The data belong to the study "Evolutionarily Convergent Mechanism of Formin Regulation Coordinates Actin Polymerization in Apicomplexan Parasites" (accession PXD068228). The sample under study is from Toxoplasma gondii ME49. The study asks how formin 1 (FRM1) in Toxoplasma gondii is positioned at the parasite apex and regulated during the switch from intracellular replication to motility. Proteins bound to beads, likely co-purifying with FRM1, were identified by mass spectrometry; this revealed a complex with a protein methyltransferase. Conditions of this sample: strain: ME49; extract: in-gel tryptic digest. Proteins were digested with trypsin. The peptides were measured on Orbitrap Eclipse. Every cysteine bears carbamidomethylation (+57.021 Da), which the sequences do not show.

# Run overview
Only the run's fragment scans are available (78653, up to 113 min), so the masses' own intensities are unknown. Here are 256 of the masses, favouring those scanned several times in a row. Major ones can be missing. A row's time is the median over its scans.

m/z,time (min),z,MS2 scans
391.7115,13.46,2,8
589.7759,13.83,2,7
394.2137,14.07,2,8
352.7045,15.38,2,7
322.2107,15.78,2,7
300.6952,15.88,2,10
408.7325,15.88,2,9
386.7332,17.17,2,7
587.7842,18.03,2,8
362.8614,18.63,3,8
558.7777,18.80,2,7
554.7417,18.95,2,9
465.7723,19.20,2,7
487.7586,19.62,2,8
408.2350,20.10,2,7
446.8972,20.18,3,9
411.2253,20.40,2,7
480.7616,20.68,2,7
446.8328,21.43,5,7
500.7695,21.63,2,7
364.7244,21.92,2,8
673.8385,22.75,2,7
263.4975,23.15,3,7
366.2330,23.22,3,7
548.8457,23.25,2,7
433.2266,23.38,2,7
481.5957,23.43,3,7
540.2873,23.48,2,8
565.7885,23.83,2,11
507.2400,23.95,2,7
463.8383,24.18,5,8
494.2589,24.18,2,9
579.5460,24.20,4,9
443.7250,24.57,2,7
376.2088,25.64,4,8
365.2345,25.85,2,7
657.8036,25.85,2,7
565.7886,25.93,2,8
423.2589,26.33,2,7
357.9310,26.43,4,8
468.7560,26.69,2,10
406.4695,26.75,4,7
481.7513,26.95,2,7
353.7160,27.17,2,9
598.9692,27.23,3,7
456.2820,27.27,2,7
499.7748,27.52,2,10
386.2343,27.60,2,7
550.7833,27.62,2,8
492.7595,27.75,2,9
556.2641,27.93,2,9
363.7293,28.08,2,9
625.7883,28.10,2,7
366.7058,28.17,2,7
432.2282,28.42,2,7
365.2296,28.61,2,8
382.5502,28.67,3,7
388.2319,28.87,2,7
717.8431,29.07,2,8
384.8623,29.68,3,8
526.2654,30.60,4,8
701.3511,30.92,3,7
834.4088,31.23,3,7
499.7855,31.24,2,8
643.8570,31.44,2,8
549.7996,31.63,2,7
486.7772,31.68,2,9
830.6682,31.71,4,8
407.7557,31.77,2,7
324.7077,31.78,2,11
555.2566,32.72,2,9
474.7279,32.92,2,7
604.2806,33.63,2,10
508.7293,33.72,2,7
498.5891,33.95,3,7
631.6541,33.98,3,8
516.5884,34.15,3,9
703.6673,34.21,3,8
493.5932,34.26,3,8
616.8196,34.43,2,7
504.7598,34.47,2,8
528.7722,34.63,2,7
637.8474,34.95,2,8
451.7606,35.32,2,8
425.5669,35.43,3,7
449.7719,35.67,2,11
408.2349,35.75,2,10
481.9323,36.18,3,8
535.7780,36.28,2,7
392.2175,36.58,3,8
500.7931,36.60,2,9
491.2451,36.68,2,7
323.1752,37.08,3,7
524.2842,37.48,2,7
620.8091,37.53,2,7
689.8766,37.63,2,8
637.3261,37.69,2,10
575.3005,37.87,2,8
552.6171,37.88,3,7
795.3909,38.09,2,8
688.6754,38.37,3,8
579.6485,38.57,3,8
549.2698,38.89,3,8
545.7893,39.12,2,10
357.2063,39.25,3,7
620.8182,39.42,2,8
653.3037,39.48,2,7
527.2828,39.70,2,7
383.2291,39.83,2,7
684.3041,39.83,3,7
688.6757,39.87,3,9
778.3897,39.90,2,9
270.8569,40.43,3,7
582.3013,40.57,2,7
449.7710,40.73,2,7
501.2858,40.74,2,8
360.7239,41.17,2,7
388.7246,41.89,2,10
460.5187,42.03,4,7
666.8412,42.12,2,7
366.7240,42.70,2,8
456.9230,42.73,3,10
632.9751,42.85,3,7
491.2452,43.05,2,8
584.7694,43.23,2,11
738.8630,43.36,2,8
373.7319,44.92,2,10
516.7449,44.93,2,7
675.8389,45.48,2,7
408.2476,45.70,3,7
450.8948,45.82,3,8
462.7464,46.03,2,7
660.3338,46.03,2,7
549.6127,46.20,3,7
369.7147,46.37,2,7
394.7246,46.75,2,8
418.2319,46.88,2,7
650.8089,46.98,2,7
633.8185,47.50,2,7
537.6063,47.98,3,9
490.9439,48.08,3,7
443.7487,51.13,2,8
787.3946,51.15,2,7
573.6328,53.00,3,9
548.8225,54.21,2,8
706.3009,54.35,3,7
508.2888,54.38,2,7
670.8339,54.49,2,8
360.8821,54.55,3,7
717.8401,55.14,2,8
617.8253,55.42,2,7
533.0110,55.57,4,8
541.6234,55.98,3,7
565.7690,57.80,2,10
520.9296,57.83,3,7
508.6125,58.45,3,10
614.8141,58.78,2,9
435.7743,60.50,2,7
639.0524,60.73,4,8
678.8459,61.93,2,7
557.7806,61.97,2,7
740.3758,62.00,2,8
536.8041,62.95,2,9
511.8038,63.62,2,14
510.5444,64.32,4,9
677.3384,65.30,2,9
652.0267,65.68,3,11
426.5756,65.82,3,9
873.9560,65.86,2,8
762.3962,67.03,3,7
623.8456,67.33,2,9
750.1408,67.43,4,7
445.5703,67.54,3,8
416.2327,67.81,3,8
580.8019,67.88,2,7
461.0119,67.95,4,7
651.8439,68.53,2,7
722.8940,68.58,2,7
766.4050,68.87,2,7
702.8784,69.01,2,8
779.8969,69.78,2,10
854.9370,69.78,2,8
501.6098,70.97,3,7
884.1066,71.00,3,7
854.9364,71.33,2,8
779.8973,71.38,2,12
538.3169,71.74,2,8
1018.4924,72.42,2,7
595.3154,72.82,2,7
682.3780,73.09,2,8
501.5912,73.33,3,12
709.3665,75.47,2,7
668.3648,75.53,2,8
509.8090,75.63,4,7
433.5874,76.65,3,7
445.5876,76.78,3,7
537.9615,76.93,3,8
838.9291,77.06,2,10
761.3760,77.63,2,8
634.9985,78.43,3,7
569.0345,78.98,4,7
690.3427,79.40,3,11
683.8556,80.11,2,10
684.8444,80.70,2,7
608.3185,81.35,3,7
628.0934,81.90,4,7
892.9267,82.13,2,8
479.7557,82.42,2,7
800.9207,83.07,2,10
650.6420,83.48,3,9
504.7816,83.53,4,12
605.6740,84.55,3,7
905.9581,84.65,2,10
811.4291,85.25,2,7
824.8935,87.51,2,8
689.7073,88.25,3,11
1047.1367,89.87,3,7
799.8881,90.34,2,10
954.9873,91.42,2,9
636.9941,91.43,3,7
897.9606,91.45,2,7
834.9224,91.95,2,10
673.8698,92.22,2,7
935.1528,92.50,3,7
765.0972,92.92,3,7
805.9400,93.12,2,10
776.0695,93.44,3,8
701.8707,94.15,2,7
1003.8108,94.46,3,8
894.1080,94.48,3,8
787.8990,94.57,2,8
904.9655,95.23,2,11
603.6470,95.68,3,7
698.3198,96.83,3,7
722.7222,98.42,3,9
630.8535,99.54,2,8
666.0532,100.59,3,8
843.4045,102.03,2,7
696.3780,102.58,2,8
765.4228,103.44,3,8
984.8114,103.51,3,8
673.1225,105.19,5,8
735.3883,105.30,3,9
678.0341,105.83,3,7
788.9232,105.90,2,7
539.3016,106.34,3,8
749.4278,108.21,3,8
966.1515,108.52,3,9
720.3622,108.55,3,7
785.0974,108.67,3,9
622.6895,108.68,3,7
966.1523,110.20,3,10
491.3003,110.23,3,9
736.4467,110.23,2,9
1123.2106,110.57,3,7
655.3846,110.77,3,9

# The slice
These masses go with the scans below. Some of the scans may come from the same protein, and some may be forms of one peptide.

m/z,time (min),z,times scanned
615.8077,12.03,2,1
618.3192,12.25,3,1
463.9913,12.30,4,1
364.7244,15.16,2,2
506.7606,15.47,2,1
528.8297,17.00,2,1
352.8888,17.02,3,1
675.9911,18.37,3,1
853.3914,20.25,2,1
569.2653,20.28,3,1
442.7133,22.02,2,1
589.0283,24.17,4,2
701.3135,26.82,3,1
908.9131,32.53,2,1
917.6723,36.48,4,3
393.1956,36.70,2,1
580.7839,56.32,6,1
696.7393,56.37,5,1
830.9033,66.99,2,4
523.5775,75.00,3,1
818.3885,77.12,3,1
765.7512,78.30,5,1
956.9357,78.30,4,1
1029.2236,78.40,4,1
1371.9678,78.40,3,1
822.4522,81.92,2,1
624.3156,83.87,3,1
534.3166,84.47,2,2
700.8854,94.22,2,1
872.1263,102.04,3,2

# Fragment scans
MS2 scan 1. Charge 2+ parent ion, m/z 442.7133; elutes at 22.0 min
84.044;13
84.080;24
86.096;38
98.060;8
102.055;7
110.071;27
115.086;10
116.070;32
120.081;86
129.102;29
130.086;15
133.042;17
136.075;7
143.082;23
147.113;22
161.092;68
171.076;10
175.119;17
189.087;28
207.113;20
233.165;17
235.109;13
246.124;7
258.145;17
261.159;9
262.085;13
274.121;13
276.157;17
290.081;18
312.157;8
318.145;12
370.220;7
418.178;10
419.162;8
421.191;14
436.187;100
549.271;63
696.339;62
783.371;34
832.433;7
Possible identities:
#1 TSFICEK - 99%
Matched peaks: [(147.11, "y1"), (276.16, "y2"), (436.19, "y3"), (549.27, "y4"), (696.34, "y5"), (783.37, "y6"), (189.09, "b2"), (129.10, "y1-H2O"), (130.09, "y1-NH3"), (258.15, "y2-H2O"), (418.18, "y3-H2O"), (419.16, "y3-NH3"), (171.08, "b2-H2O"), (318.15, "b3-H2O"), (161.09, "a2"), (207.11, "SF-CO internal"), (233.17, "FI-CO internal"), (235.11, "SF internal"), (261.16, "FI internal"), (262.09, "CE-CO internal"), (274.12, "IC internal"), (290.08, "CE internal"), (421.19, "FIC internal"), (84.04, "immonium E-H2O"), (84.08, "immonium K-NH3"), (86.10, "immonium L/I"), (102.06, "immonium E"), (120.08, "immonium F"), (133.04, "immonium C(cam)")]

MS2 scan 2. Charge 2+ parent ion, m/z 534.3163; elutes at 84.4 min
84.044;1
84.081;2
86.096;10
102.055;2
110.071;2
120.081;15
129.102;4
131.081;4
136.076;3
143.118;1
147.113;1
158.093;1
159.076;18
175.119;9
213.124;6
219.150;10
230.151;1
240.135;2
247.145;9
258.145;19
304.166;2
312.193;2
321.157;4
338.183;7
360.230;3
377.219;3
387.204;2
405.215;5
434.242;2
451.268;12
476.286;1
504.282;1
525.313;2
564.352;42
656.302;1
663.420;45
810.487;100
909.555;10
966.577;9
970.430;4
Possible identities:
#1 TGVFVLLYR - 99%
Matched peaks: [(175.12, "y1"), (338.18, "y2"), (451.27, "y3"), (564.35, "y4"), (663.42, "y5"), (810.49, "y6"), (909.56, "y7"), (966.58, "y8"), (159.08, "b2"), (258.15, "b3"), (405.22, "b4"), (504.28, "b5"), (158.09, "y1-NH3"), (321.16, "y2-NH3"), (434.24, "y3-NH3"), (240.14, "b3-H2O"), (387.20, "b4-H2O"), (131.08, "a2"), (230.15, "a3"), (377.22, "a4"), (476.29, "a5"), (525.31, "parent-H2O++"), (219.15, "VF-CO internal"), (247.15, "VF internal"), (304.17, "GVF internal"), (360.23, "FVL internal"), (86.10, "immonium L/I"), (120.08, "immonium F"), (136.08, "immonium Y")]

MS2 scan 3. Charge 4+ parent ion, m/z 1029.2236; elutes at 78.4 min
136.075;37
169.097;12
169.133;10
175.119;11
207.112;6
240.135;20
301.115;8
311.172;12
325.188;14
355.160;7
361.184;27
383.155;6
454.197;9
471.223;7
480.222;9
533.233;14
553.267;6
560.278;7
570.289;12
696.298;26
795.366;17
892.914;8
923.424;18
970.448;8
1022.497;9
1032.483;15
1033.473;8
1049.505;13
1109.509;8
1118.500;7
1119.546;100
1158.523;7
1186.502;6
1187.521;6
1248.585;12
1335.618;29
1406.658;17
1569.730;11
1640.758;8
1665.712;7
Possible identities:
#1 QGDVAVPSHGTPPGYTYGYASEPAAAYASEPVQVYGDGER - 90%
Matched peaks: [(175.12, "y1"), (361.18, "y3"), (533.23, "y5"), (696.30, "y6"), (795.37, "y7"), (923.42, "y8"), (1022.50, "y9"), (1119.55, "y10"), (560.28, "y10++"), (1248.59, "y11"), (1335.62, "y12"), (1406.66, "y13"), (1569.73, "y14"), (1640.76, "y15"), (301.12, "b3"), (471.22, "b5"), (570.29, "b6"), (1049.51, "b11"), (892.91, "b18++"), (383.16, "b4-NH3"), (454.20, "b5-NH3"), (553.27, "b6-NH3"), (1032.48, "b11-NH3"), (169.10, "PA internal"), (240.14, "PAA internal"), (311.17, "PAAA internal"), (325.19, "PVQ internal"), (480.22, "PSHGT internal"), (136.08, "immonium Y")]

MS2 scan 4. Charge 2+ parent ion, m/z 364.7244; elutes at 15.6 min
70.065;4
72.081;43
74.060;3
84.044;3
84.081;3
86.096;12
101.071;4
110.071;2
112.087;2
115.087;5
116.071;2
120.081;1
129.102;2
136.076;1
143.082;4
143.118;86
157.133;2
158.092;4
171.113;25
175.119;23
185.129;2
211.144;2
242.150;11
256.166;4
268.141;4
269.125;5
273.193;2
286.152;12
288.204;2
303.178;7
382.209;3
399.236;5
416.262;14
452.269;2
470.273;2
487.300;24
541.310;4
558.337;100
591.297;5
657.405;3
Possible identities:
#1 AVAALQR - 95%
Matched peaks: [(175.12, "y1"), (303.18, "y2"), (416.26, "y3"), (487.30, "y4"), (558.34, "y5"), (657.41, "y6"), (171.11, "b2"), (242.15, "b3"), (158.09, "y1-NH3"), (286.15, "y2-NH3"), (399.24, "y3-NH3"), (470.27, "y4-NH3"), (541.31, "y5-NH3"), (143.12, "a2"), (115.09, "AA-CO internal"), (143.08, "AA internal"), (157.13, "AL-CO internal"), (185.13, "AL internal"), (256.17, "AAL internal"), (72.08, "immonium V"), (84.04, "immonium Q-NH3"), (86.10, "immonium L/I"), (101.07, "immonium Q"), (112.09, "immonium R-NH3")]

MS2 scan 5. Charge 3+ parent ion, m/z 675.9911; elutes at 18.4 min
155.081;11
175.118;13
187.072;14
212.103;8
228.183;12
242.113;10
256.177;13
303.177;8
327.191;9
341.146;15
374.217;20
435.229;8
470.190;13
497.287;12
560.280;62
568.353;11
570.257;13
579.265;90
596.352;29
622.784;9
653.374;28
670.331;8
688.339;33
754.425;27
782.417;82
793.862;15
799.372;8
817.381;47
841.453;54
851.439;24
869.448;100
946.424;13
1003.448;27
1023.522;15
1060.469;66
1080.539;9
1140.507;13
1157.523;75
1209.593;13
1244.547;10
Possible identities:
#1 RVPGSVGESPGGEEQGEAQR - 99%
Matched peaks: [(175.12, "y1"), (303.18, "y2"), (374.22, "y3"), (560.28, "y5"), (688.34, "y6"), (817.38, "y7"), (946.42, "y8"), (1003.45, "y9"), (1060.47, "y10"), (1157.52, "y11"), (579.27, "y11++"), (1244.55, "y12"), (622.78, "y12++"), (256.18, "b2"), (497.29, "b5"), (596.35, "b6"), (653.37, "b7"), (327.19, "b7++"), (782.42, "b8"), (869.45, "b9"), (435.23, "b9++"), (1023.52, "b11"), (1080.54, "b12"), (1209.59, "b13"), (670.33, "y6-H2O"), (799.37, "y7-H2O"), (1140.51, "y11-NH3"), (570.26, "y11-H2O++"), (851.44, "b9-H2O"), (228.18, "a2"), (754.43, "a8"), (841.45, "a9"), (155.08, "PG internal"), (187.07, "GE internal"), (212.10, "PGG internal"), (242.11, "PGS internal"), (341.15, "PGGE internal"), (470.19, "PGGEE internal")]

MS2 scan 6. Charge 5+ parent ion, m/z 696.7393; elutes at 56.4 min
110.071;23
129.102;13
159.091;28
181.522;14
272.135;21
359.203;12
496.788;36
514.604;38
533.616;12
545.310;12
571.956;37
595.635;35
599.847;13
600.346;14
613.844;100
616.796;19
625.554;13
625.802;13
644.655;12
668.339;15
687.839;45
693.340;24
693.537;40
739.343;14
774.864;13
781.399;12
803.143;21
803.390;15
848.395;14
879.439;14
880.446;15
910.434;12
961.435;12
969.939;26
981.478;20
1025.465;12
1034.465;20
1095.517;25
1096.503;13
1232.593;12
Possible identities:
#1 RDPVRPSALPHWEGDAFASSAHNAEEGVHSPR - 99%
Matched peaks: [(359.20, "y3"), (781.40, "y7"), (910.43, "y8"), (981.48, "y9"), (1095.52, "y10"), (1232.59, "y11"), (616.80, "y11++"), (739.34, "y14++"), (774.86, "y15++"), (848.40, "y16++"), (969.94, "y19++"), (1034.47, "y20++"), (272.14, "b2"), (496.79, "b9++"), (545.31, "b10++"), (613.84, "b11++"), (514.60, "b13+++"), (533.62, "b14+++"), (571.96, "b15+++"), (595.64, "b16+++"), (644.66, "b17+++"), (668.34, "b18+++"), (961.44, "y19-NH3++"), (1025.47, "y20-H2O++"), (693.34, "parent-NH3^5"), (110.07, "immonium H"), (159.09, "immonium W"), (693.54, "parent-NH3^5 M+1")]

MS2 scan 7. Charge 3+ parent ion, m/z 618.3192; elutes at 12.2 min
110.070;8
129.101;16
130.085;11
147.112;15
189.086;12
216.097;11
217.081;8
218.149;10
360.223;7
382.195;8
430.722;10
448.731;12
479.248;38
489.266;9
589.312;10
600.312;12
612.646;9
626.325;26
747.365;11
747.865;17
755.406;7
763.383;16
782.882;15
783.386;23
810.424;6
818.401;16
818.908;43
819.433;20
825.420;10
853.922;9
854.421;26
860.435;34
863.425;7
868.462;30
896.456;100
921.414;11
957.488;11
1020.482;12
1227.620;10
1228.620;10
Possible identities:
#1 SEQVRPAGAPPHHEAAAK - 99%
Matched peaks: [(147.11, "y1"), (218.15, "y2"), (360.22, "y4"), (489.27, "y5"), (626.33, "y6"), (763.38, "y7"), (382.20, "y7++"), (860.44, "y8"), (430.72, "y8++"), (957.49, "y9"), (479.25, "y9++"), (217.08, "b2"), (600.31, "b5"), (825.42, "b8"), (896.46, "b9"), (448.73, "b9++"), (1227.62, "b12"), (747.37, "b14++"), (782.88, "b15++"), (818.40, "b16++"), (853.92, "b17++"), (129.10, "y1-H2O"), (130.09, "y1-NH3"), (810.42, "y16-NH3++"), (189.09, "a2"), (868.46, "a9"), (612.65, "parent-NH3+++"), (110.07, "immonium H"), (747.87, "b14++ M+1"), (783.39, "b15++ M+1"), (1228.62, "b12 M+1")]

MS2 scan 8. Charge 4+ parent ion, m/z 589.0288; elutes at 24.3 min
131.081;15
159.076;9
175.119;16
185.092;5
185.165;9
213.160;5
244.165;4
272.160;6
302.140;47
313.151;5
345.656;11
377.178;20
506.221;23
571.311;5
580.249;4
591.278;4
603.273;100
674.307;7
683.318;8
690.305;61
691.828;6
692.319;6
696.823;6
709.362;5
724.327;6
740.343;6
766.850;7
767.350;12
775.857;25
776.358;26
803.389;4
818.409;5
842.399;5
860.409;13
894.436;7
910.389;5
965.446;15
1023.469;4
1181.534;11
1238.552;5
Possible identities:
#1 SAIEGEHKEEAPSQGLSPESDR - 99%
Matched peaks: [(175.12, "y1"), (377.18, "y3"), (506.22, "y4"), (603.27, "y5"), (302.14, "y5++"), (690.31, "y6"), (345.66, "y6++"), (803.39, "y7"), (860.41, "y8"), (159.08, "b2"), (272.16, "b3"), (724.33, "b7"), (1181.53, "b11"), (591.28, "b11++"), (683.32, "b13++"), (775.86, "b15++"), (842.40, "y8-H2O"), (674.31, "b13-H2O++"), (766.85, "b15-H2O++"), (767.35, "b15-NH3++"), (1023.47, "b20-H2O++"), (131.08, "a2"), (244.17, "a3"), (185.09, "PS internal"), (313.15, "PSQ internal"), (776.36, "b15++ M+1")]

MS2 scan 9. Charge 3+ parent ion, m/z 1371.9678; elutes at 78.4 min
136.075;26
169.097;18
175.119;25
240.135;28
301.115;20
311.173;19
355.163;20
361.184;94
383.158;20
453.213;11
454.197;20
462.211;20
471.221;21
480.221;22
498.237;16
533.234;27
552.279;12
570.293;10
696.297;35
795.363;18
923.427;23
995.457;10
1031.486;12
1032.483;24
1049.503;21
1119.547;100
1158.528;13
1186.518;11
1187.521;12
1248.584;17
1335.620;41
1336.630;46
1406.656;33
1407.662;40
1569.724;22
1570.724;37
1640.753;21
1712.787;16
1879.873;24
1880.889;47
The same neutral mass as scan 3, at another charge and at about the same time. The peaks in common include that scan's y7, y8, y10, y11, y12, y13, y14 and y15.
Possible identities:
#1 QGDVAVPSHGTPPGYTYGYASEPAAAYASEPVQVYGDGER - 90%
Matched peaks: [(175.12, "y1"), (361.18, "y3"), (533.23, "y5"), (696.30, "y6"), (795.36, "y7"), (923.43, "y8"), (462.21, "y8++"), (1119.55, "y10"), (1248.58, "y11"), (1335.62, "y12"), (1406.66, "y13"), (1569.72, "y14"), (1640.75, "y15"), (1879.87, "y18"), (301.12, "b3"), (471.22, "b5"), (570.29, "b6"), (1049.50, "b11"), (383.16, "b4-NH3"), (453.21, "b5-H2O"), (454.20, "b5-NH3"), (552.28, "b6-H2O"), (1031.49, "b11-H2O"), (1032.48, "b11-NH3"), (169.10, "PA internal"), (240.14, "PAA internal"), (311.17, "PAAA internal"), (480.22, "PSHGT internal"), (136.08, "immonium Y"), (1336.63, "y12 M+1"), (1407.66, "y13 M+1"), (1570.72, "y14 M+1"), (1880.89, "y18 M+1")]

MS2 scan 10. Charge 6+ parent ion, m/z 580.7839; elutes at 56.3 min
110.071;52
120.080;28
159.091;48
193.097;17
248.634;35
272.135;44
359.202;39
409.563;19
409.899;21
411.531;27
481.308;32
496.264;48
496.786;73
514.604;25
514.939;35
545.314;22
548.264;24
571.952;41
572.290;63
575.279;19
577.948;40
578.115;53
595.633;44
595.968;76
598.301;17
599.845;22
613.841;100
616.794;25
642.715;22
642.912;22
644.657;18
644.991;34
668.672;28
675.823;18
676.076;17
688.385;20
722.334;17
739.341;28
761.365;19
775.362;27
Same neutral mass as scan 6, in a different charge state and at about the same time. Recurring here: scan 6's b11++, b13+++, b15+++, b16+++, b17+++, y3, y11++ and y14++.
Possible identities:
#1 RDPVRPSALPHWEGDAFASSAHNAEEGVHSPR - 90%
Matched peaks: [(359.20, "y3"), (496.26, "y4"), (248.63, "y4++"), (548.26, "y10++"), (616.79, "y11++"), (411.53, "y11+++"), (739.34, "y14++"), (272.14, "b2"), (496.79, "b9++"), (545.31, "b10++"), (613.84, "b11++"), (409.56, "b11+++"), (514.60, "b13+++"), (571.95, "b15+++"), (595.63, "b16+++"), (644.66, "b17+++"), (577.95, "parent-NH3^6"), (110.07, "immonium H"), (120.08, "immonium F"), (159.09, "immonium W"), (409.90, "b11+++ M+1"), (514.94, "b13+++ M+1"), (572.29, "b15+++ M+1"), (578.12, "parent-NH3^6 M+1"), (595.97, "b16+++ M+1"), (644.99, "b17+++ M+1")]

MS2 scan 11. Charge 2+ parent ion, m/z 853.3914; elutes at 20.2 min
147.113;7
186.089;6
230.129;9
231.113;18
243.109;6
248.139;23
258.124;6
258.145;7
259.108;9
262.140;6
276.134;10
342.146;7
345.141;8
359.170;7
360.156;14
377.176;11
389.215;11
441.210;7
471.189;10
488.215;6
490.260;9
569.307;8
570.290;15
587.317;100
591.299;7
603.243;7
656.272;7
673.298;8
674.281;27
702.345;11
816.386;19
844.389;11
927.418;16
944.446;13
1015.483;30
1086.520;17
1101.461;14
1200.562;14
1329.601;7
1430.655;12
Possible identities:
#1 QFTENAAQNDPTNQK - 99%
Matched peaks: [(147.11, "y1"), (389.22, "y3"), (490.26, "y4"), (587.32, "y5"), (702.35, "y6"), (816.39, "y7"), (944.45, "y8"), (1015.48, "y9"), (1086.52, "y10"), (1200.56, "y11"), (1329.60, "y12"), (1430.66, "y13"), (276.13, "b2"), (258.15, "y2-NH3"), (569.31, "y5-H2O"), (570.29, "y5-NH3"), (927.42, "y8-NH3"), (258.12, "b2-H2O"), (259.11, "b2-NH3"), (359.17, "b3-H2O"), (360.16, "b3-NH3"), (488.22, "b4-H2O"), (603.24, "b5-NH3"), (673.30, "b6-H2O"), (674.28, "b6-NH3"), (1101.46, "b10-H2O"), (248.14, "a2"), (844.39, "parent-H2O++"), (186.09, "NA internal"), (243.11, "QN internal"), (345.14, "TEN internal"), (441.21, "PTNQ internal")]

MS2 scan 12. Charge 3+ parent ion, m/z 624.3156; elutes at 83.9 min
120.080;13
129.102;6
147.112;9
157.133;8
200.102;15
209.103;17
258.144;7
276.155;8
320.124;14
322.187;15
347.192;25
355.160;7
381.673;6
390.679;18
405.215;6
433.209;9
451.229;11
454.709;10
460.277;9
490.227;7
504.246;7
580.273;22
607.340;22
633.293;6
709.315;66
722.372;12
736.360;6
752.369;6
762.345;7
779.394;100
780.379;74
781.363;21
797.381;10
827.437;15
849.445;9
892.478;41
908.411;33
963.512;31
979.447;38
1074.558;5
Possible identities:
#1 AHLEEEAQALGDFLAEK - 90%
Matched peaks: [(147.11, "y1"), (276.16, "y2"), (347.19, "y3"), (460.28, "y4"), (607.34, "y5"), (722.37, "y6"), (779.39, "y7"), (892.48, "y8"), (963.51, "y9"), (209.10, "b2"), (322.19, "b3"), (451.23, "b4"), (580.27, "b5"), (709.32, "b6"), (355.16, "b6++"), (390.68, "b7++"), (908.41, "b8"), (454.71, "b8++"), (979.45, "b9"), (490.23, "b9++"), (129.10, "y1-H2O"), (258.14, "y2-H2O"), (762.35, "b7-H2O"), (381.67, "b7-H2O++"), (200.10, "AQ internal"), (320.12, "GDF internal"), (433.21, "LGDF internal"), (120.08, "immonium F")]

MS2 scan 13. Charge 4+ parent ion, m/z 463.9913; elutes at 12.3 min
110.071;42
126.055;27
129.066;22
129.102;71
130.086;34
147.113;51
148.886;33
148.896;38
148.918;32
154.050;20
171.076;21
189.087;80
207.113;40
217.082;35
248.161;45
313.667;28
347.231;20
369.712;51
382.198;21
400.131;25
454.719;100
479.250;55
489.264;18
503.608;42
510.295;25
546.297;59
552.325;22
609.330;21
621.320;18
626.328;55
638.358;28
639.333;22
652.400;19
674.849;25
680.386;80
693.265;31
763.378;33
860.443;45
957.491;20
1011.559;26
Same neutral mass as scan 7, in a different charge state and at about the same time. Shared peaks include that scan's y1, y5, y6, y7, y7++, y8, y9 and y9++.
Possible identities:
#1 SEQVRPAGAPPHHEAAAK - 90%
Matched peaks: [(147.11, "y1"), (489.26, "y5"), (626.33, "y6"), (313.67, "y6++"), (763.38, "y7"), (382.20, "y7++"), (860.44, "y8"), (957.49, "y9"), (479.25, "y9++"), (503.61, "y15+++"), (546.30, "y16+++"), (217.08, "b2"), (129.10, "y1-H2O"), (130.09, "y1-NH3"), (189.09, "a2"), (129.07, "AG internal"), (110.07, "immonium H")]

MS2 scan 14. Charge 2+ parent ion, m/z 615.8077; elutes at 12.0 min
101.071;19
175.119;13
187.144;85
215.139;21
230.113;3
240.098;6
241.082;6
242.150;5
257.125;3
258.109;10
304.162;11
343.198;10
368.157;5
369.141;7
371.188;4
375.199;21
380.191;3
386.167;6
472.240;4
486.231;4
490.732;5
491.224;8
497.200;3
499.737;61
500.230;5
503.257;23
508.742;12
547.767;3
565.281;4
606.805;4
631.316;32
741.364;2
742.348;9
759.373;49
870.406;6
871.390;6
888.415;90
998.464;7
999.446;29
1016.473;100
Possible identities:
#1 TLQEQQQAER - 99%
Matched peaks: [(175.12, "y1"), (304.16, "y2"), (375.20, "y3"), (503.26, "y4"), (631.32, "y5"), (759.37, "y6"), (380.19, "y6++"), (888.42, "y7"), (1016.47, "y8"), (508.74, "y8++"), (565.28, "y9++"), (215.14, "b2"), (343.20, "b3"), (472.24, "b4"), (486.23, "y4-NH3"), (741.36, "y6-H2O"), (742.35, "y6-NH3"), (371.19, "y6-H2O++"), (870.41, "y7-H2O"), (871.39, "y7-NH3"), (998.46, "y8-H2O"), (999.45, "y8-NH3"), (499.74, "y8-H2O++"), (500.23, "y8-NH3++"), (187.14, "a2"), (606.81, "parent-H2O++"), (230.11, "QE-CO internal"), (240.10, "QE-H2O internal"), (242.15, "LQ internal"), (257.13, "QQ internal"), (258.11, "QE internal"), (368.16, "QEQ-H2O internal"), (386.17, "QEQ internal"), (101.07, "immonium Q")]

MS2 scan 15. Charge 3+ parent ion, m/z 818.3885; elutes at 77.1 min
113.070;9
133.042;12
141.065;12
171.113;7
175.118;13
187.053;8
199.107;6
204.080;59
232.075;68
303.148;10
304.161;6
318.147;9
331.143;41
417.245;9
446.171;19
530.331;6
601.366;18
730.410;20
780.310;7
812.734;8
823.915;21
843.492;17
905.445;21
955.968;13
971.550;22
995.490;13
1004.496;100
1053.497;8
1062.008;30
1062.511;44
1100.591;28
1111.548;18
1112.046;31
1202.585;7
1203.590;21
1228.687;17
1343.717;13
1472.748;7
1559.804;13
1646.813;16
Possible identities:
#1 CAVDPTYSSEDKEQLEALIER - 99%
Matched peaks: [(175.12, "y1"), (304.16, "y2"), (417.25, "y3"), (530.33, "y4"), (601.37, "y5"), (730.41, "y6"), (843.49, "y7"), (971.55, "y8"), (1100.59, "y9"), (1228.69, "y10"), (1343.72, "y11"), (1472.75, "y12"), (1646.81, "y14"), (823.92, "y14++"), (905.45, "y15++"), (955.97, "y16++"), (1004.50, "y17++"), (1062.01, "y18++"), (1111.55, "y19++"), (232.08, "b2"), (331.14, "b3"), (446.17, "b4"), (995.49, "y17-H2O++"), (1053.50, "y18-NH3++"), (133.04, "a1"), (204.08, "a2"), (303.15, "a3"), (171.11, "AV internal"), (199.11, "PT internal"), (1062.51, "y18++ M+1"), (1112.05, "y19++ M+1")]

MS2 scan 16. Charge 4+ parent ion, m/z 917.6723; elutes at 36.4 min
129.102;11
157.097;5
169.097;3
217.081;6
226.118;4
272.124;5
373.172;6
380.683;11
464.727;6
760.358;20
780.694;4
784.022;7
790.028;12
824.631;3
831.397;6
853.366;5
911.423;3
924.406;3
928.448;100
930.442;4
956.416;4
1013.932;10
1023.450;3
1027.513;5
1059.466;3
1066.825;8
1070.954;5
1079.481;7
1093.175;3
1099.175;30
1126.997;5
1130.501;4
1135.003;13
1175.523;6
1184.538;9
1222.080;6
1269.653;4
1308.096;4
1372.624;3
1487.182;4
Possible identities:
#1 GVDTPPQTQEGDASQAEESRAEDNKVPAPSGQSER - 90%
Matched peaks: [(760.36, "y7"), (380.68, "y7++"), (831.40, "y8"), (928.45, "y9"), (464.73, "y9++"), (1027.51, "y10"), (1269.65, "y12"), (1222.08, "y23++"), (1308.10, "y25++"), (1372.62, "y26++"), (1487.18, "y28++"), (1066.83, "y30+++"), (1099.18, "y31+++"), (157.10, "b2"), (272.12, "b3"), (373.17, "b4"), (1093.18, "b32+++"), (911.42, "y9-NH3"), (129.10, "a2"), (169.10, "PA internal"), (217.08, "DT internal"), (226.12, "PQ internal")]

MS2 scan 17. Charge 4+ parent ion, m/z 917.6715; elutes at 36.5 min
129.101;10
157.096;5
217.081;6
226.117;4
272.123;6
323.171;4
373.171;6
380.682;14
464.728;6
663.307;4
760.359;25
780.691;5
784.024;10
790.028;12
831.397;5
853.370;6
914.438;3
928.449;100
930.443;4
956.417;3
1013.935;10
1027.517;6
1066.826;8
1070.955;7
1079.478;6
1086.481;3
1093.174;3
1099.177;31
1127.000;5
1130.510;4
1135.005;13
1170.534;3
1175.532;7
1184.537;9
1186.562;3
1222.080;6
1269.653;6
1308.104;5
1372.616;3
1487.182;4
Same precursor as scan 16 and at about the same time. Recurring here: scan 16's y10, y12, y23++, y25++, y26++, y28++, y30+++ and y31+++.
Possible identities:
#1 GVDTPPQTQEGDASQAEESRAEDNKVPAPSGQSER - 99%
Matched peaks: [(663.31, "y6"), (760.36, "y7"), (380.68, "y7++"), (831.40, "y8"), (928.45, "y9"), (464.73, "y9++"), (1027.52, "y10"), (1269.65, "y12"), (914.44, "y17++"), (1186.56, "y22++"), (1222.08, "y23++"), (1308.10, "y25++"), (1372.62, "y26++"), (1487.18, "y28++"), (1066.83, "y30+++"), (1099.18, "y31+++"), (157.10, "b2"), (272.12, "b3"), (373.17, "b4"), (1093.17, "b32+++"), (129.10, "a2"), (217.08, "DT internal"), (226.12, "PQ internal"), (323.17, "PPQ internal")]

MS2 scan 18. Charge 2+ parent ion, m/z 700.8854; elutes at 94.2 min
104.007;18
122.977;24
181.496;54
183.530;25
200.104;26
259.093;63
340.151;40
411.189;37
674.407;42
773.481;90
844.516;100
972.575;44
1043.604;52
Possible identities:
#1 EEVAQAVVDSLLK - 99%
Matched peaks: [(674.41, "y6"), (773.48, "y7"), (844.52, "y8"), (972.58, "y9"), (1043.60, "y10"), (259.09, "b2"), (340.15, "b3-H2O"), (411.19, "b4-H2O"), (200.10, "AQ internal")]

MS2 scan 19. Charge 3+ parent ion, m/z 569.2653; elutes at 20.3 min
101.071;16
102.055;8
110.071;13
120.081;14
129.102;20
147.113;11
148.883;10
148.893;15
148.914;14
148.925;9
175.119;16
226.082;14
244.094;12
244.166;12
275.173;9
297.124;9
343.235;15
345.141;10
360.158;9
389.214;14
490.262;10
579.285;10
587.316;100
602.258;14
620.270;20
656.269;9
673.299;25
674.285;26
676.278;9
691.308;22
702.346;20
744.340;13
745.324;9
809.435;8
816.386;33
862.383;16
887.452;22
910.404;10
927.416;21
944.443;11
The same neutral mass as scan 11, in a different charge state and at about the same time. Shared peaks include scan 11's y1, y3, y4, y5, y6, y7 and y8.
Possible identities:
#1 QFTENAAQNDPTNQK - 99%
Matched peaks: [(147.11, "y1"), (275.17, "y2"), (389.21, "y3"), (490.26, "y4"), (587.32, "y5"), (702.35, "y6"), (816.39, "y7"), (944.44, "y8"), (620.27, "b5"), (691.31, "b6"), (129.10, "y1-H2O"), (927.42, "y8-NH3"), (360.16, "b3-NH3"), (602.26, "b5-H2O"), (673.30, "b6-H2O"), (674.29, "b6-NH3"), (744.34, "b7-H2O"), (745.32, "b7-NH3"), (101.07, "a1"), (226.08, "EN-H2O internal"), (244.09, "EN internal"), (345.14, "TEN internal"), (102.06, "immonium E"), (120.08, "immonium F")]

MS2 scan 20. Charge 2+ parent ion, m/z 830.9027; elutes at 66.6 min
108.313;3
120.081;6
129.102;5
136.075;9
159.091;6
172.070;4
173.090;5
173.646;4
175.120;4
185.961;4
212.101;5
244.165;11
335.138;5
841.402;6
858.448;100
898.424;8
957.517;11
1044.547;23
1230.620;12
Possible identities:
#1 EEATWSVPPSAYAPR - 90%
Matched peaks: [(175.12, "y1"), (858.45, "y8"), (957.52, "y9"), (1044.55, "y10"), (1230.62, "y11"), (173.09, "AT internal"), (136.08, "immonium Y"), (159.09, "immonium W")]

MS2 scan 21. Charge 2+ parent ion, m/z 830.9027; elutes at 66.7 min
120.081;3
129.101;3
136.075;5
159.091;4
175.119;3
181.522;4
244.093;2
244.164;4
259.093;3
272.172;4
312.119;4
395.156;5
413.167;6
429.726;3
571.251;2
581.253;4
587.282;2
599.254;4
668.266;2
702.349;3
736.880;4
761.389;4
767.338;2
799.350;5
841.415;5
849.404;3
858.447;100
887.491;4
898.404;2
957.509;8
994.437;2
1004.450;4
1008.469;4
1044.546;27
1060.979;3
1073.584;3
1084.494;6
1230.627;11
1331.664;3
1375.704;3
The same precursor as scan 20 and at about the same time. The peaks in common include scan 20's y1, y8, y9, y10 and y11.
Possible identities:
#1 EEATWSVPPSAYAPR - 99%
Matched peaks: [(175.12, "y1"), (272.17, "y2"), (761.39, "y7"), (858.45, "y8"), (429.73, "y8++"), (957.51, "y9"), (1044.55, "y10"), (1230.63, "y11"), (1331.66, "y12"), (259.09, "b2"), (1084.49, "b10"), (841.42, "y8-NH3"), (312.12, "b3-H2O"), (413.17, "b4-H2O"), (599.25, "b5-H2O"), (587.28, "PPSAYA internal"), (136.08, "immonium Y"), (159.09, "immonium W")]

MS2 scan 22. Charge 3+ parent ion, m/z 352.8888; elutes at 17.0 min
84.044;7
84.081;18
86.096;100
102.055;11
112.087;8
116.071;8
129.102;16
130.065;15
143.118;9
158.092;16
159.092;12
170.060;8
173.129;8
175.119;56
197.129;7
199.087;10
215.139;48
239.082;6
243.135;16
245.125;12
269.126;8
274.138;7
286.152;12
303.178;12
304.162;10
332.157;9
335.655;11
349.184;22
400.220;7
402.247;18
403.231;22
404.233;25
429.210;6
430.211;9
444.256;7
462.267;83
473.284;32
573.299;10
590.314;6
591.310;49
Possible identities:
#1 LKGSVVAVQR - 90%
Matched peaks: [(175.12, "y1"), (303.18, "y2"), (402.25, "y3"), (473.28, "y4"), (158.09, "y1-NH3"), (286.15, "y2-NH3"), (84.04, "immonium Q-NH3"), (84.08, "immonium K-NH3"), (86.10, "immonium L/I"), (112.09, "immonium R-NH3")]

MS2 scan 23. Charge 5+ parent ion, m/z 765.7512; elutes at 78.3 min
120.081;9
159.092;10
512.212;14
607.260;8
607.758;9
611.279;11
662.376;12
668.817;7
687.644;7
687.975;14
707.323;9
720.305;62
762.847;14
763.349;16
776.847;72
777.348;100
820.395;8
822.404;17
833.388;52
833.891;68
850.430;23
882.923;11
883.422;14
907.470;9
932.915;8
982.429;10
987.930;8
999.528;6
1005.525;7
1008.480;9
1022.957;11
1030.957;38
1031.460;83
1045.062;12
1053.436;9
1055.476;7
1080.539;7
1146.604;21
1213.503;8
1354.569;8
Possible identities:
#1 SESHAVGNCRDPELLVPTLEEHCDAWCTTEALK - 90%
Matched peaks: [(662.38, "y6"), (822.40, "y7"), (1008.48, "y8"), (1354.57, "y11"), (982.43, "y16++"), (1030.96, "y17++"), (687.64, "y17+++"), (512.21, "b5"), (611.28, "b6"), (1213.50, "b11"), (607.26, "b11++"), (720.31, "b13++"), (776.85, "b14++"), (833.39, "b15++"), (882.92, "b16++"), (159.09, "immonium W"), (607.76, "b11++ M+1"), (687.98, "y17+++ M+1"), (777.35, "b14++ M+1"), (833.89, "b15++ M+1"), (883.42, "b16++ M+1"), (1031.46, "y17++ M+1")]

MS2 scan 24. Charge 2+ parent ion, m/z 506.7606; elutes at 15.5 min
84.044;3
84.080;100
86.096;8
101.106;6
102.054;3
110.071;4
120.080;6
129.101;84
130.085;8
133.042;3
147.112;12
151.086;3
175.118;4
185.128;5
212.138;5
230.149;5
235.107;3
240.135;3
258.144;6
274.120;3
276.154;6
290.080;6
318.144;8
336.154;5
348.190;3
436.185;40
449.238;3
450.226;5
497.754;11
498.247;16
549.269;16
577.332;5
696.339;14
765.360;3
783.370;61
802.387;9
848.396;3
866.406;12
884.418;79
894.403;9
Against scan 1, this peptide measures about 128.09 Da heavier. Recurring here: that scan's y1, y2, y3, y4, y5 and y6.
Possible identities:
#1 KTSFICEK - 99%
Matched peaks: [(147.11, "y1"), (276.15, "y2"), (436.19, "y3"), (549.27, "y4"), (696.34, "y5"), (783.37, "y6"), (884.42, "y7"), (230.15, "b2"), (577.33, "b5"), (866.41, "b7"), (129.10, "y1-H2O"), (130.09, "y1-NH3"), (258.14, "y2-H2O"), (765.36, "y6-H2O"), (212.14, "b2-H2O"), (848.40, "b7-H2O"), (101.11, "a1"), (497.75, "parent-H2O++"), (498.25, "parent-NH3++"), (235.11, "SF internal"), (274.12, "IC internal"), (290.08, "CE internal"), (318.14, "TSF-H2O internal"), (336.15, "TSF internal"), (348.19, "SFI internal"), (449.24, "TSFI internal"), (84.04, "immonium E-H2O"), (84.08, "immonium K-NH3"), (86.10, "immonium L/I"), (102.05, "immonium E"), (120.08, "immonium F"), (133.04, "immonium C(cam)")]

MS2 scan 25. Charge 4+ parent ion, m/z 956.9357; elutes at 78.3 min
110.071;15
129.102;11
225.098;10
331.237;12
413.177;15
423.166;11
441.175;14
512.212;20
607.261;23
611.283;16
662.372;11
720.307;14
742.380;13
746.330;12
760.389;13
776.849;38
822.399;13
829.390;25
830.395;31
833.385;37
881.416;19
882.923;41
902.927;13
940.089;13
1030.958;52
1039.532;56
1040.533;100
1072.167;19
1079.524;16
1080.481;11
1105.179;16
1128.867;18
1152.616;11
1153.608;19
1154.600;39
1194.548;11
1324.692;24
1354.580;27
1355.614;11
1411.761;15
The same neutral mass as scan 23, at another charge and at about the same time. Recurring here: that scan's b13++, b14++, b15++, b16++, y6, y7, y11 and y17++.
Possible identities:
#1 SESHAVGNCRDPELLVPTLEEHCDAWCTTEALK - 90%
Matched peaks: [(331.24, "y3"), (662.37, "y6"), (822.40, "y7"), (1079.52, "y9"), (1194.55, "y10"), (1354.58, "y11"), (746.33, "y12++"), (1030.96, "y17++"), (1080.48, "y18++"), (1072.17, "y27+++"), (1105.18, "y28+++"), (1128.87, "y29+++"), (902.93, "y31++++"), (441.18, "b4"), (512.21, "b5"), (611.28, "b6"), (607.26, "b11++"), (720.31, "b13++"), (776.85, "b14++"), (833.39, "b15++"), (882.92, "b16++"), (129.10, "y1-H2O"), (1355.61, "y23-NH3++"), (423.17, "b4-H2O"), (413.18, "a4"), (225.10, "SH internal"), (110.07, "immonium H")]

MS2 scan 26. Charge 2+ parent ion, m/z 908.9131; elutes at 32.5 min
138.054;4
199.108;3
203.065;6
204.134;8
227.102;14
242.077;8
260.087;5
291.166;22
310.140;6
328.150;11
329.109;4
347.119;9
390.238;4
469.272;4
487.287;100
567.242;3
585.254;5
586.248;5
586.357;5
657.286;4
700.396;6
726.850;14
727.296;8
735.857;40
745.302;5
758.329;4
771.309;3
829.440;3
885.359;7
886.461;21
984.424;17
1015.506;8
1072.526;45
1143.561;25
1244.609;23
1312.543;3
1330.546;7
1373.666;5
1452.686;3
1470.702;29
Possible identities:
#1 DSGSPETAGEGENVPVSGK - 99%
Matched peaks: [(204.13, "y2"), (291.17, "y3"), (390.24, "y4"), (487.29, "y5"), (586.36, "y6"), (700.40, "y7"), (829.44, "y8"), (886.46, "y9"), (1015.51, "y10"), (1072.53, "y11"), (1143.56, "y12"), (1244.61, "y13"), (1470.70, "y15"), (735.86, "y15++"), (203.07, "b2"), (260.09, "b3"), (347.12, "b4"), (745.30, "b8"), (1330.55, "b14"), (469.27, "y5-H2O"), (1452.69, "y15-H2O"), (726.85, "y15-H2O++"), (242.08, "b3-H2O"), (329.11, "b4-H2O"), (199.11, "PE-CO internal"), (227.10, "PE internal"), (310.14, "PET-H2O internal"), (328.15, "PET internal"), (585.25, "PETAGE internal")]

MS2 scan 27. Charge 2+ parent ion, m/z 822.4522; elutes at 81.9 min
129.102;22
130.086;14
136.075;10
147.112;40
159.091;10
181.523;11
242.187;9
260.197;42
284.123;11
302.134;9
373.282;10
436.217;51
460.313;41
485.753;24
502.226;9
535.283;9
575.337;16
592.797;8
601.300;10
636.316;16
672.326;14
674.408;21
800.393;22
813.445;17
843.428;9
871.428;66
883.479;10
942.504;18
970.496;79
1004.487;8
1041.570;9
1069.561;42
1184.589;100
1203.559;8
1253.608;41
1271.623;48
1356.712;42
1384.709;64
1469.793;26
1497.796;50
Possible identities:
#1 SREEVAQAVVDSLLK - 99%
Matched peaks: [(147.11, "y1"), (260.20, "y2"), (373.28, "y3"), (460.31, "y4"), (575.34, "y5"), (674.41, "y6"), (502.23, "b4"), (601.30, "b5"), (672.33, "b6"), (800.39, "b7"), (871.43, "b8"), (436.22, "b8++"), (970.50, "b9"), (485.75, "b9++"), (1069.56, "b10"), (535.28, "b10++"), (1184.59, "b11"), (592.80, "b11++"), (1271.62, "b12"), (636.32, "b12++"), (1384.71, "b13"), (1497.80, "b14"), (129.10, "y1-H2O"), (130.09, "y1-NH3"), (242.19, "y2-H2O"), (1253.61, "b12-H2O"), (843.43, "a8"), (942.50, "a9"), (1041.57, "a10"), (1356.71, "a13"), (1469.79, "a14"), (813.45, "parent-H2O++"), (284.12, "VDS-H2O internal"), (302.13, "VDS internal")]

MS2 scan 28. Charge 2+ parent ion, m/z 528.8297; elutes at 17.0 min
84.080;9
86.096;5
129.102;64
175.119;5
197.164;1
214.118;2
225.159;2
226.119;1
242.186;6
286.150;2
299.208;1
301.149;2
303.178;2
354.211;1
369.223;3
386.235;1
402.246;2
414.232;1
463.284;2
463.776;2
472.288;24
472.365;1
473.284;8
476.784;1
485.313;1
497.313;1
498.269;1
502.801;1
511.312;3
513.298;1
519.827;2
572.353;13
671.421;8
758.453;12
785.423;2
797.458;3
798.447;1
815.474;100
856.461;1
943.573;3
The same neutral mass as scan 22, in a different charge state and at about the same time. Shared peaks include that scan's y1, y2, y3 and y4.
Possible identities:
#1 LKGSVVAVQR - 99%
Matched peaks: [(175.12, "y1"), (303.18, "y2"), (402.25, "y3"), (473.28, "y4"), (572.35, "y5"), (671.42, "y6"), (758.45, "y7"), (815.47, "y8"), (943.57, "y9"), (472.29, "y9++"), (242.19, "b2"), (299.21, "b3"), (485.31, "b5"), (286.15, "y2-NH3"), (797.46, "y8-H2O"), (798.45, "y8-NH3"), (463.28, "y9-H2O++"), (463.78, "y9-NH3++"), (225.16, "b2-NH3"), (519.83, "parent-H2O++"), (84.08, "immonium K-NH3"), (86.10, "immonium L/I")]

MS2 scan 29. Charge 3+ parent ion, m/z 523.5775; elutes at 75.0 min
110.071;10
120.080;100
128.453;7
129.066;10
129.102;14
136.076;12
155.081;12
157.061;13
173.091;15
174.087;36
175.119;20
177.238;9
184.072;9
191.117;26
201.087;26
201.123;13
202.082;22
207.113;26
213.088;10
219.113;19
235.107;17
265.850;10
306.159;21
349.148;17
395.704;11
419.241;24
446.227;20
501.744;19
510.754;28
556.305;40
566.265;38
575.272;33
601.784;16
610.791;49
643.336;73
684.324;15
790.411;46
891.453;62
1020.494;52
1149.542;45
Possible identities:
#1 NSFAEETFSHLMR - 99%
Matched peaks: [(175.12, "y1"), (306.16, "y2"), (419.24, "y3"), (556.31, "y4"), (643.34, "y5"), (790.41, "y6"), (395.70, "y6++"), (891.45, "y7"), (446.23, "y7++"), (1020.49, "y8"), (510.75, "y8++"), (1149.54, "y9"), (575.27, "y9++"), (610.79, "y10++"), (684.32, "y11++"), (202.08, "b2"), (349.15, "b3"), (501.74, "y8-H2O++"), (566.27, "y9-H2O++"), (601.78, "y10-H2O++"), (184.07, "b2-H2O"), (174.09, "a2"), (173.09, "AE-CO internal"), (191.12, "FA-CO internal"), (201.09, "AE internal"), (207.11, "SF-CO internal"), (219.11, "FA internal"), (235.11, "SF internal"), (110.07, "immonium H"), (120.08, "immonium F")]

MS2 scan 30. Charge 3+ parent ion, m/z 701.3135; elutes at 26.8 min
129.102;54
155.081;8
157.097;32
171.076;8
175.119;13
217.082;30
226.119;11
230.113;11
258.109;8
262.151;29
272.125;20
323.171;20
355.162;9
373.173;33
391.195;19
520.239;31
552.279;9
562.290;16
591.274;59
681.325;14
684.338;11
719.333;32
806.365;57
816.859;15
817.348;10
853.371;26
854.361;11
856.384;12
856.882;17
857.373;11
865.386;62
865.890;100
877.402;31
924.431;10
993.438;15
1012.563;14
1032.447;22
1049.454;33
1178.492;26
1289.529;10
Compared with scan 17, the neutral mass is about 1565.74 Da lighter. Recurring here: that scan's b2, b3 and b4.
Possible identities:
#1 GVDTPPQTQEGDASQAEESR - 99%
Matched peaks: [(175.12, "y1"), (262.15, "y2"), (391.20, "y3"), (520.24, "y4"), (591.27, "y5"), (719.33, "y6"), (806.37, "y7"), (877.40, "y8"), (1049.45, "y10"), (1178.49, "y11"), (816.86, "y15++"), (865.39, "y16++"), (157.10, "b2"), (272.13, "b3"), (373.17, "b4"), (1289.53, "y12-NH3"), (856.38, "y16-H2O++"), (355.16, "b4-H2O"), (129.10, "a2"), (217.08, "DT internal"), (226.12, "PQ internal"), (230.11, "QT internal"), (258.11, "QE internal"), (323.17, "PPQ internal"), (552.28, "PPQTQ internal"), (681.33, "PPQTQE internal"), (856.88, "y16-H2O++ M+1"), (865.89, "y16++ M+1")]

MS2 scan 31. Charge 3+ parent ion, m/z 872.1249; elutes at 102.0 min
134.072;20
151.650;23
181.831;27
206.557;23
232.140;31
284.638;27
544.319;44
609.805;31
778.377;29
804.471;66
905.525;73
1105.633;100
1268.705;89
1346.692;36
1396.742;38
Possible identities:
#1 KQFDSATLQQAQYSLTFLQALGR - 90%
Matched peaks: [(232.14, "y2"), (544.32, "y5"), (804.47, "y7"), (905.53, "y8"), (1105.63, "y10"), (1268.71, "y11"), (1396.74, "y12"), (778.38, "b7"), (609.81, "b11++"), (1346.69, "b12")]

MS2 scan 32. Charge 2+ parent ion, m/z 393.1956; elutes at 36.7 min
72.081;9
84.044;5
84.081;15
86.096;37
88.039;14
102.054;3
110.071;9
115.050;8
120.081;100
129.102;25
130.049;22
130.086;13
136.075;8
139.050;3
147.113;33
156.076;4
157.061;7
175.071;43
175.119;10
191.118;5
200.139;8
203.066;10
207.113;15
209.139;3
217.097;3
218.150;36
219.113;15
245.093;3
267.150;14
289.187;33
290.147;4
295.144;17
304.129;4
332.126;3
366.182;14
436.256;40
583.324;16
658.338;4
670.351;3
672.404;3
Possible identities:
#1 DSFFAAK - 99%
Matched peaks: [(147.11, "y1"), (218.15, "y2"), (289.19, "y3"), (436.26, "y4"), (583.32, "y5"), (670.35, "y6"), (203.07, "b2"), (129.10, "y1-H2O"), (130.09, "y1-NH3"), (200.14, "y2-H2O"), (332.13, "b3-H2O"), (88.04, "a1"), (175.07, "a2"), (191.12, "FA-CO internal"), (219.11, "FA internal"), (267.15, "FF-CO internal"), (295.14, "FF internal"), (366.18, "FFA internal"), (84.08, "immonium K-NH3"), (120.08, "immonium F")]

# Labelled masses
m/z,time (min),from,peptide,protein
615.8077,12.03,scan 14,TLQEQQQAER,Uncharacterized protein (S8GJI9)
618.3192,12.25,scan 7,SEQVRPAGAPPHHEAAAK,Uncharacterized protein (S8GJI9)
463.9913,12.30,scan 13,SEQVRPAGAPPHHEAAAK,Uncharacterized protein (S8GJI9)
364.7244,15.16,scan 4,AVAALQR,Uncharacterized protein (S8GJI9)
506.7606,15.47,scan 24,KTSFICEK,Uncharacterized protein (S8GJI9)
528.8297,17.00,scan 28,LKGSVVAVQR,Uncharacterized protein (S8GJI9)
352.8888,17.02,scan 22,LKGSVVAVQR,Uncharacterized protein (S8GJI9)
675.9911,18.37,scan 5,RVPGSVGESPGGEEQGEAQR,Uncharacterized protein (S8GJI9)
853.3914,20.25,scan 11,QFTENAAQNDPTNQK,Uncharacterized protein (S8GJI9)
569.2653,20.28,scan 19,QFTENAAQNDPTNQK,Uncharacterized protein (S8GJI9)
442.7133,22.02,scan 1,TSFICEK,Uncharacterized protein (S8GJI9)
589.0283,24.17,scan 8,SAIEGEHKEEAPSQGLSPESDR,Uncharacterized protein (S8GJI9)
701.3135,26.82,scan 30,GVDTPPQTQEGDASQAEESR,Uncharacterized protein (S8GJI9)
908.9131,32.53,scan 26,DSGSPETAGEGENVPVSGK,Uncharacterized protein (S8GJI9)
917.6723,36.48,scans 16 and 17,GVDTPPQTQEGDASQAEESRAEDNKVPAPSGQSER,Uncharacterized protein (S8GJI9)
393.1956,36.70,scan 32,DSFFAAK,Uncharacterized protein (S8GJI9)
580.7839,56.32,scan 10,RDPVRPSALPHWEGDAFASSAHNAEEGVHSPR,Uncharacterized protein (S8GJI9)
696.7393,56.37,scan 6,RDPVRPSALPHWEGDAFASSAHNAEEGVHSPR,Uncharacterized protein (S8GJI9)
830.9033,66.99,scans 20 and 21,EEATWSVPPSAYAPR,Uncharacterized protein (S8GJI9)
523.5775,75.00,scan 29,NSFAEETFSHLMR,Uncharacterized protein (S8GJI9)
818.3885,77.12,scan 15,CAVDPTYSSEDKEQLEALIER,Uncharacterized protein (S8GJI9)
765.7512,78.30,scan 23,SESHAVGNCRDPELLVPTLEEHCDAWCTTEALK,Uncharacterized protein (S8GJI9)
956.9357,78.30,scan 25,SESHAVGNCRDPELLVPTLEEHCDAWCTTEALK,Uncharacterized protein (S8GJI9)
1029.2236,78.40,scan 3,QGDVAVPSHGTPPGYTYGYASEPAAAYASEPVQVYGDGER,Uncharacterized protein (S8GJI9)
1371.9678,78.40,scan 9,QGDVAVPSHGTPPGYTYGYASEPAAAYASEPVQVYGDGER,Uncharacterized protein (S8GJI9)
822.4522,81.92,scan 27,SREEVAQAVVDSLLK,Uncharacterized protein (S8GJI9)
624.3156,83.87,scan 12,AHLEEEAQALGDFLAEK,Uncharacterized protein (S8GJI9)
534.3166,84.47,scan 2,TGVFVLLYR,Uncharacterized protein (S8GJI9)
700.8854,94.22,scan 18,EEVAQAVVDSLLK,Uncharacterized protein (S8GJI9)
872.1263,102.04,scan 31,KQFDSATLQQAQYSLTFLQALGR,Uncharacterized protein (S8GJI9)

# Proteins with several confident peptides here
- Scans 1, 2, 3, 4, 5, 6, 7, 8, 9, 10, 11, 12, 13, 14, 15, 16, 17, 18, 19, 20, 21, 22, 23, 24, 25, 26, 27, 28, 29, 30, 31 and 32: 24 peptides of Uncharacterized protein (TGME49_221870, S8GJI9). These scans cover residues 181-200, 232-272, 308-342, 388-405, 422-436, 510-549, 563-594, 605-619, 623-655, 681-689, 692-715, 775-789, 802-819, 846-852, 863-872, 888-910, 913-933 and 964-976 of its 1373 residues.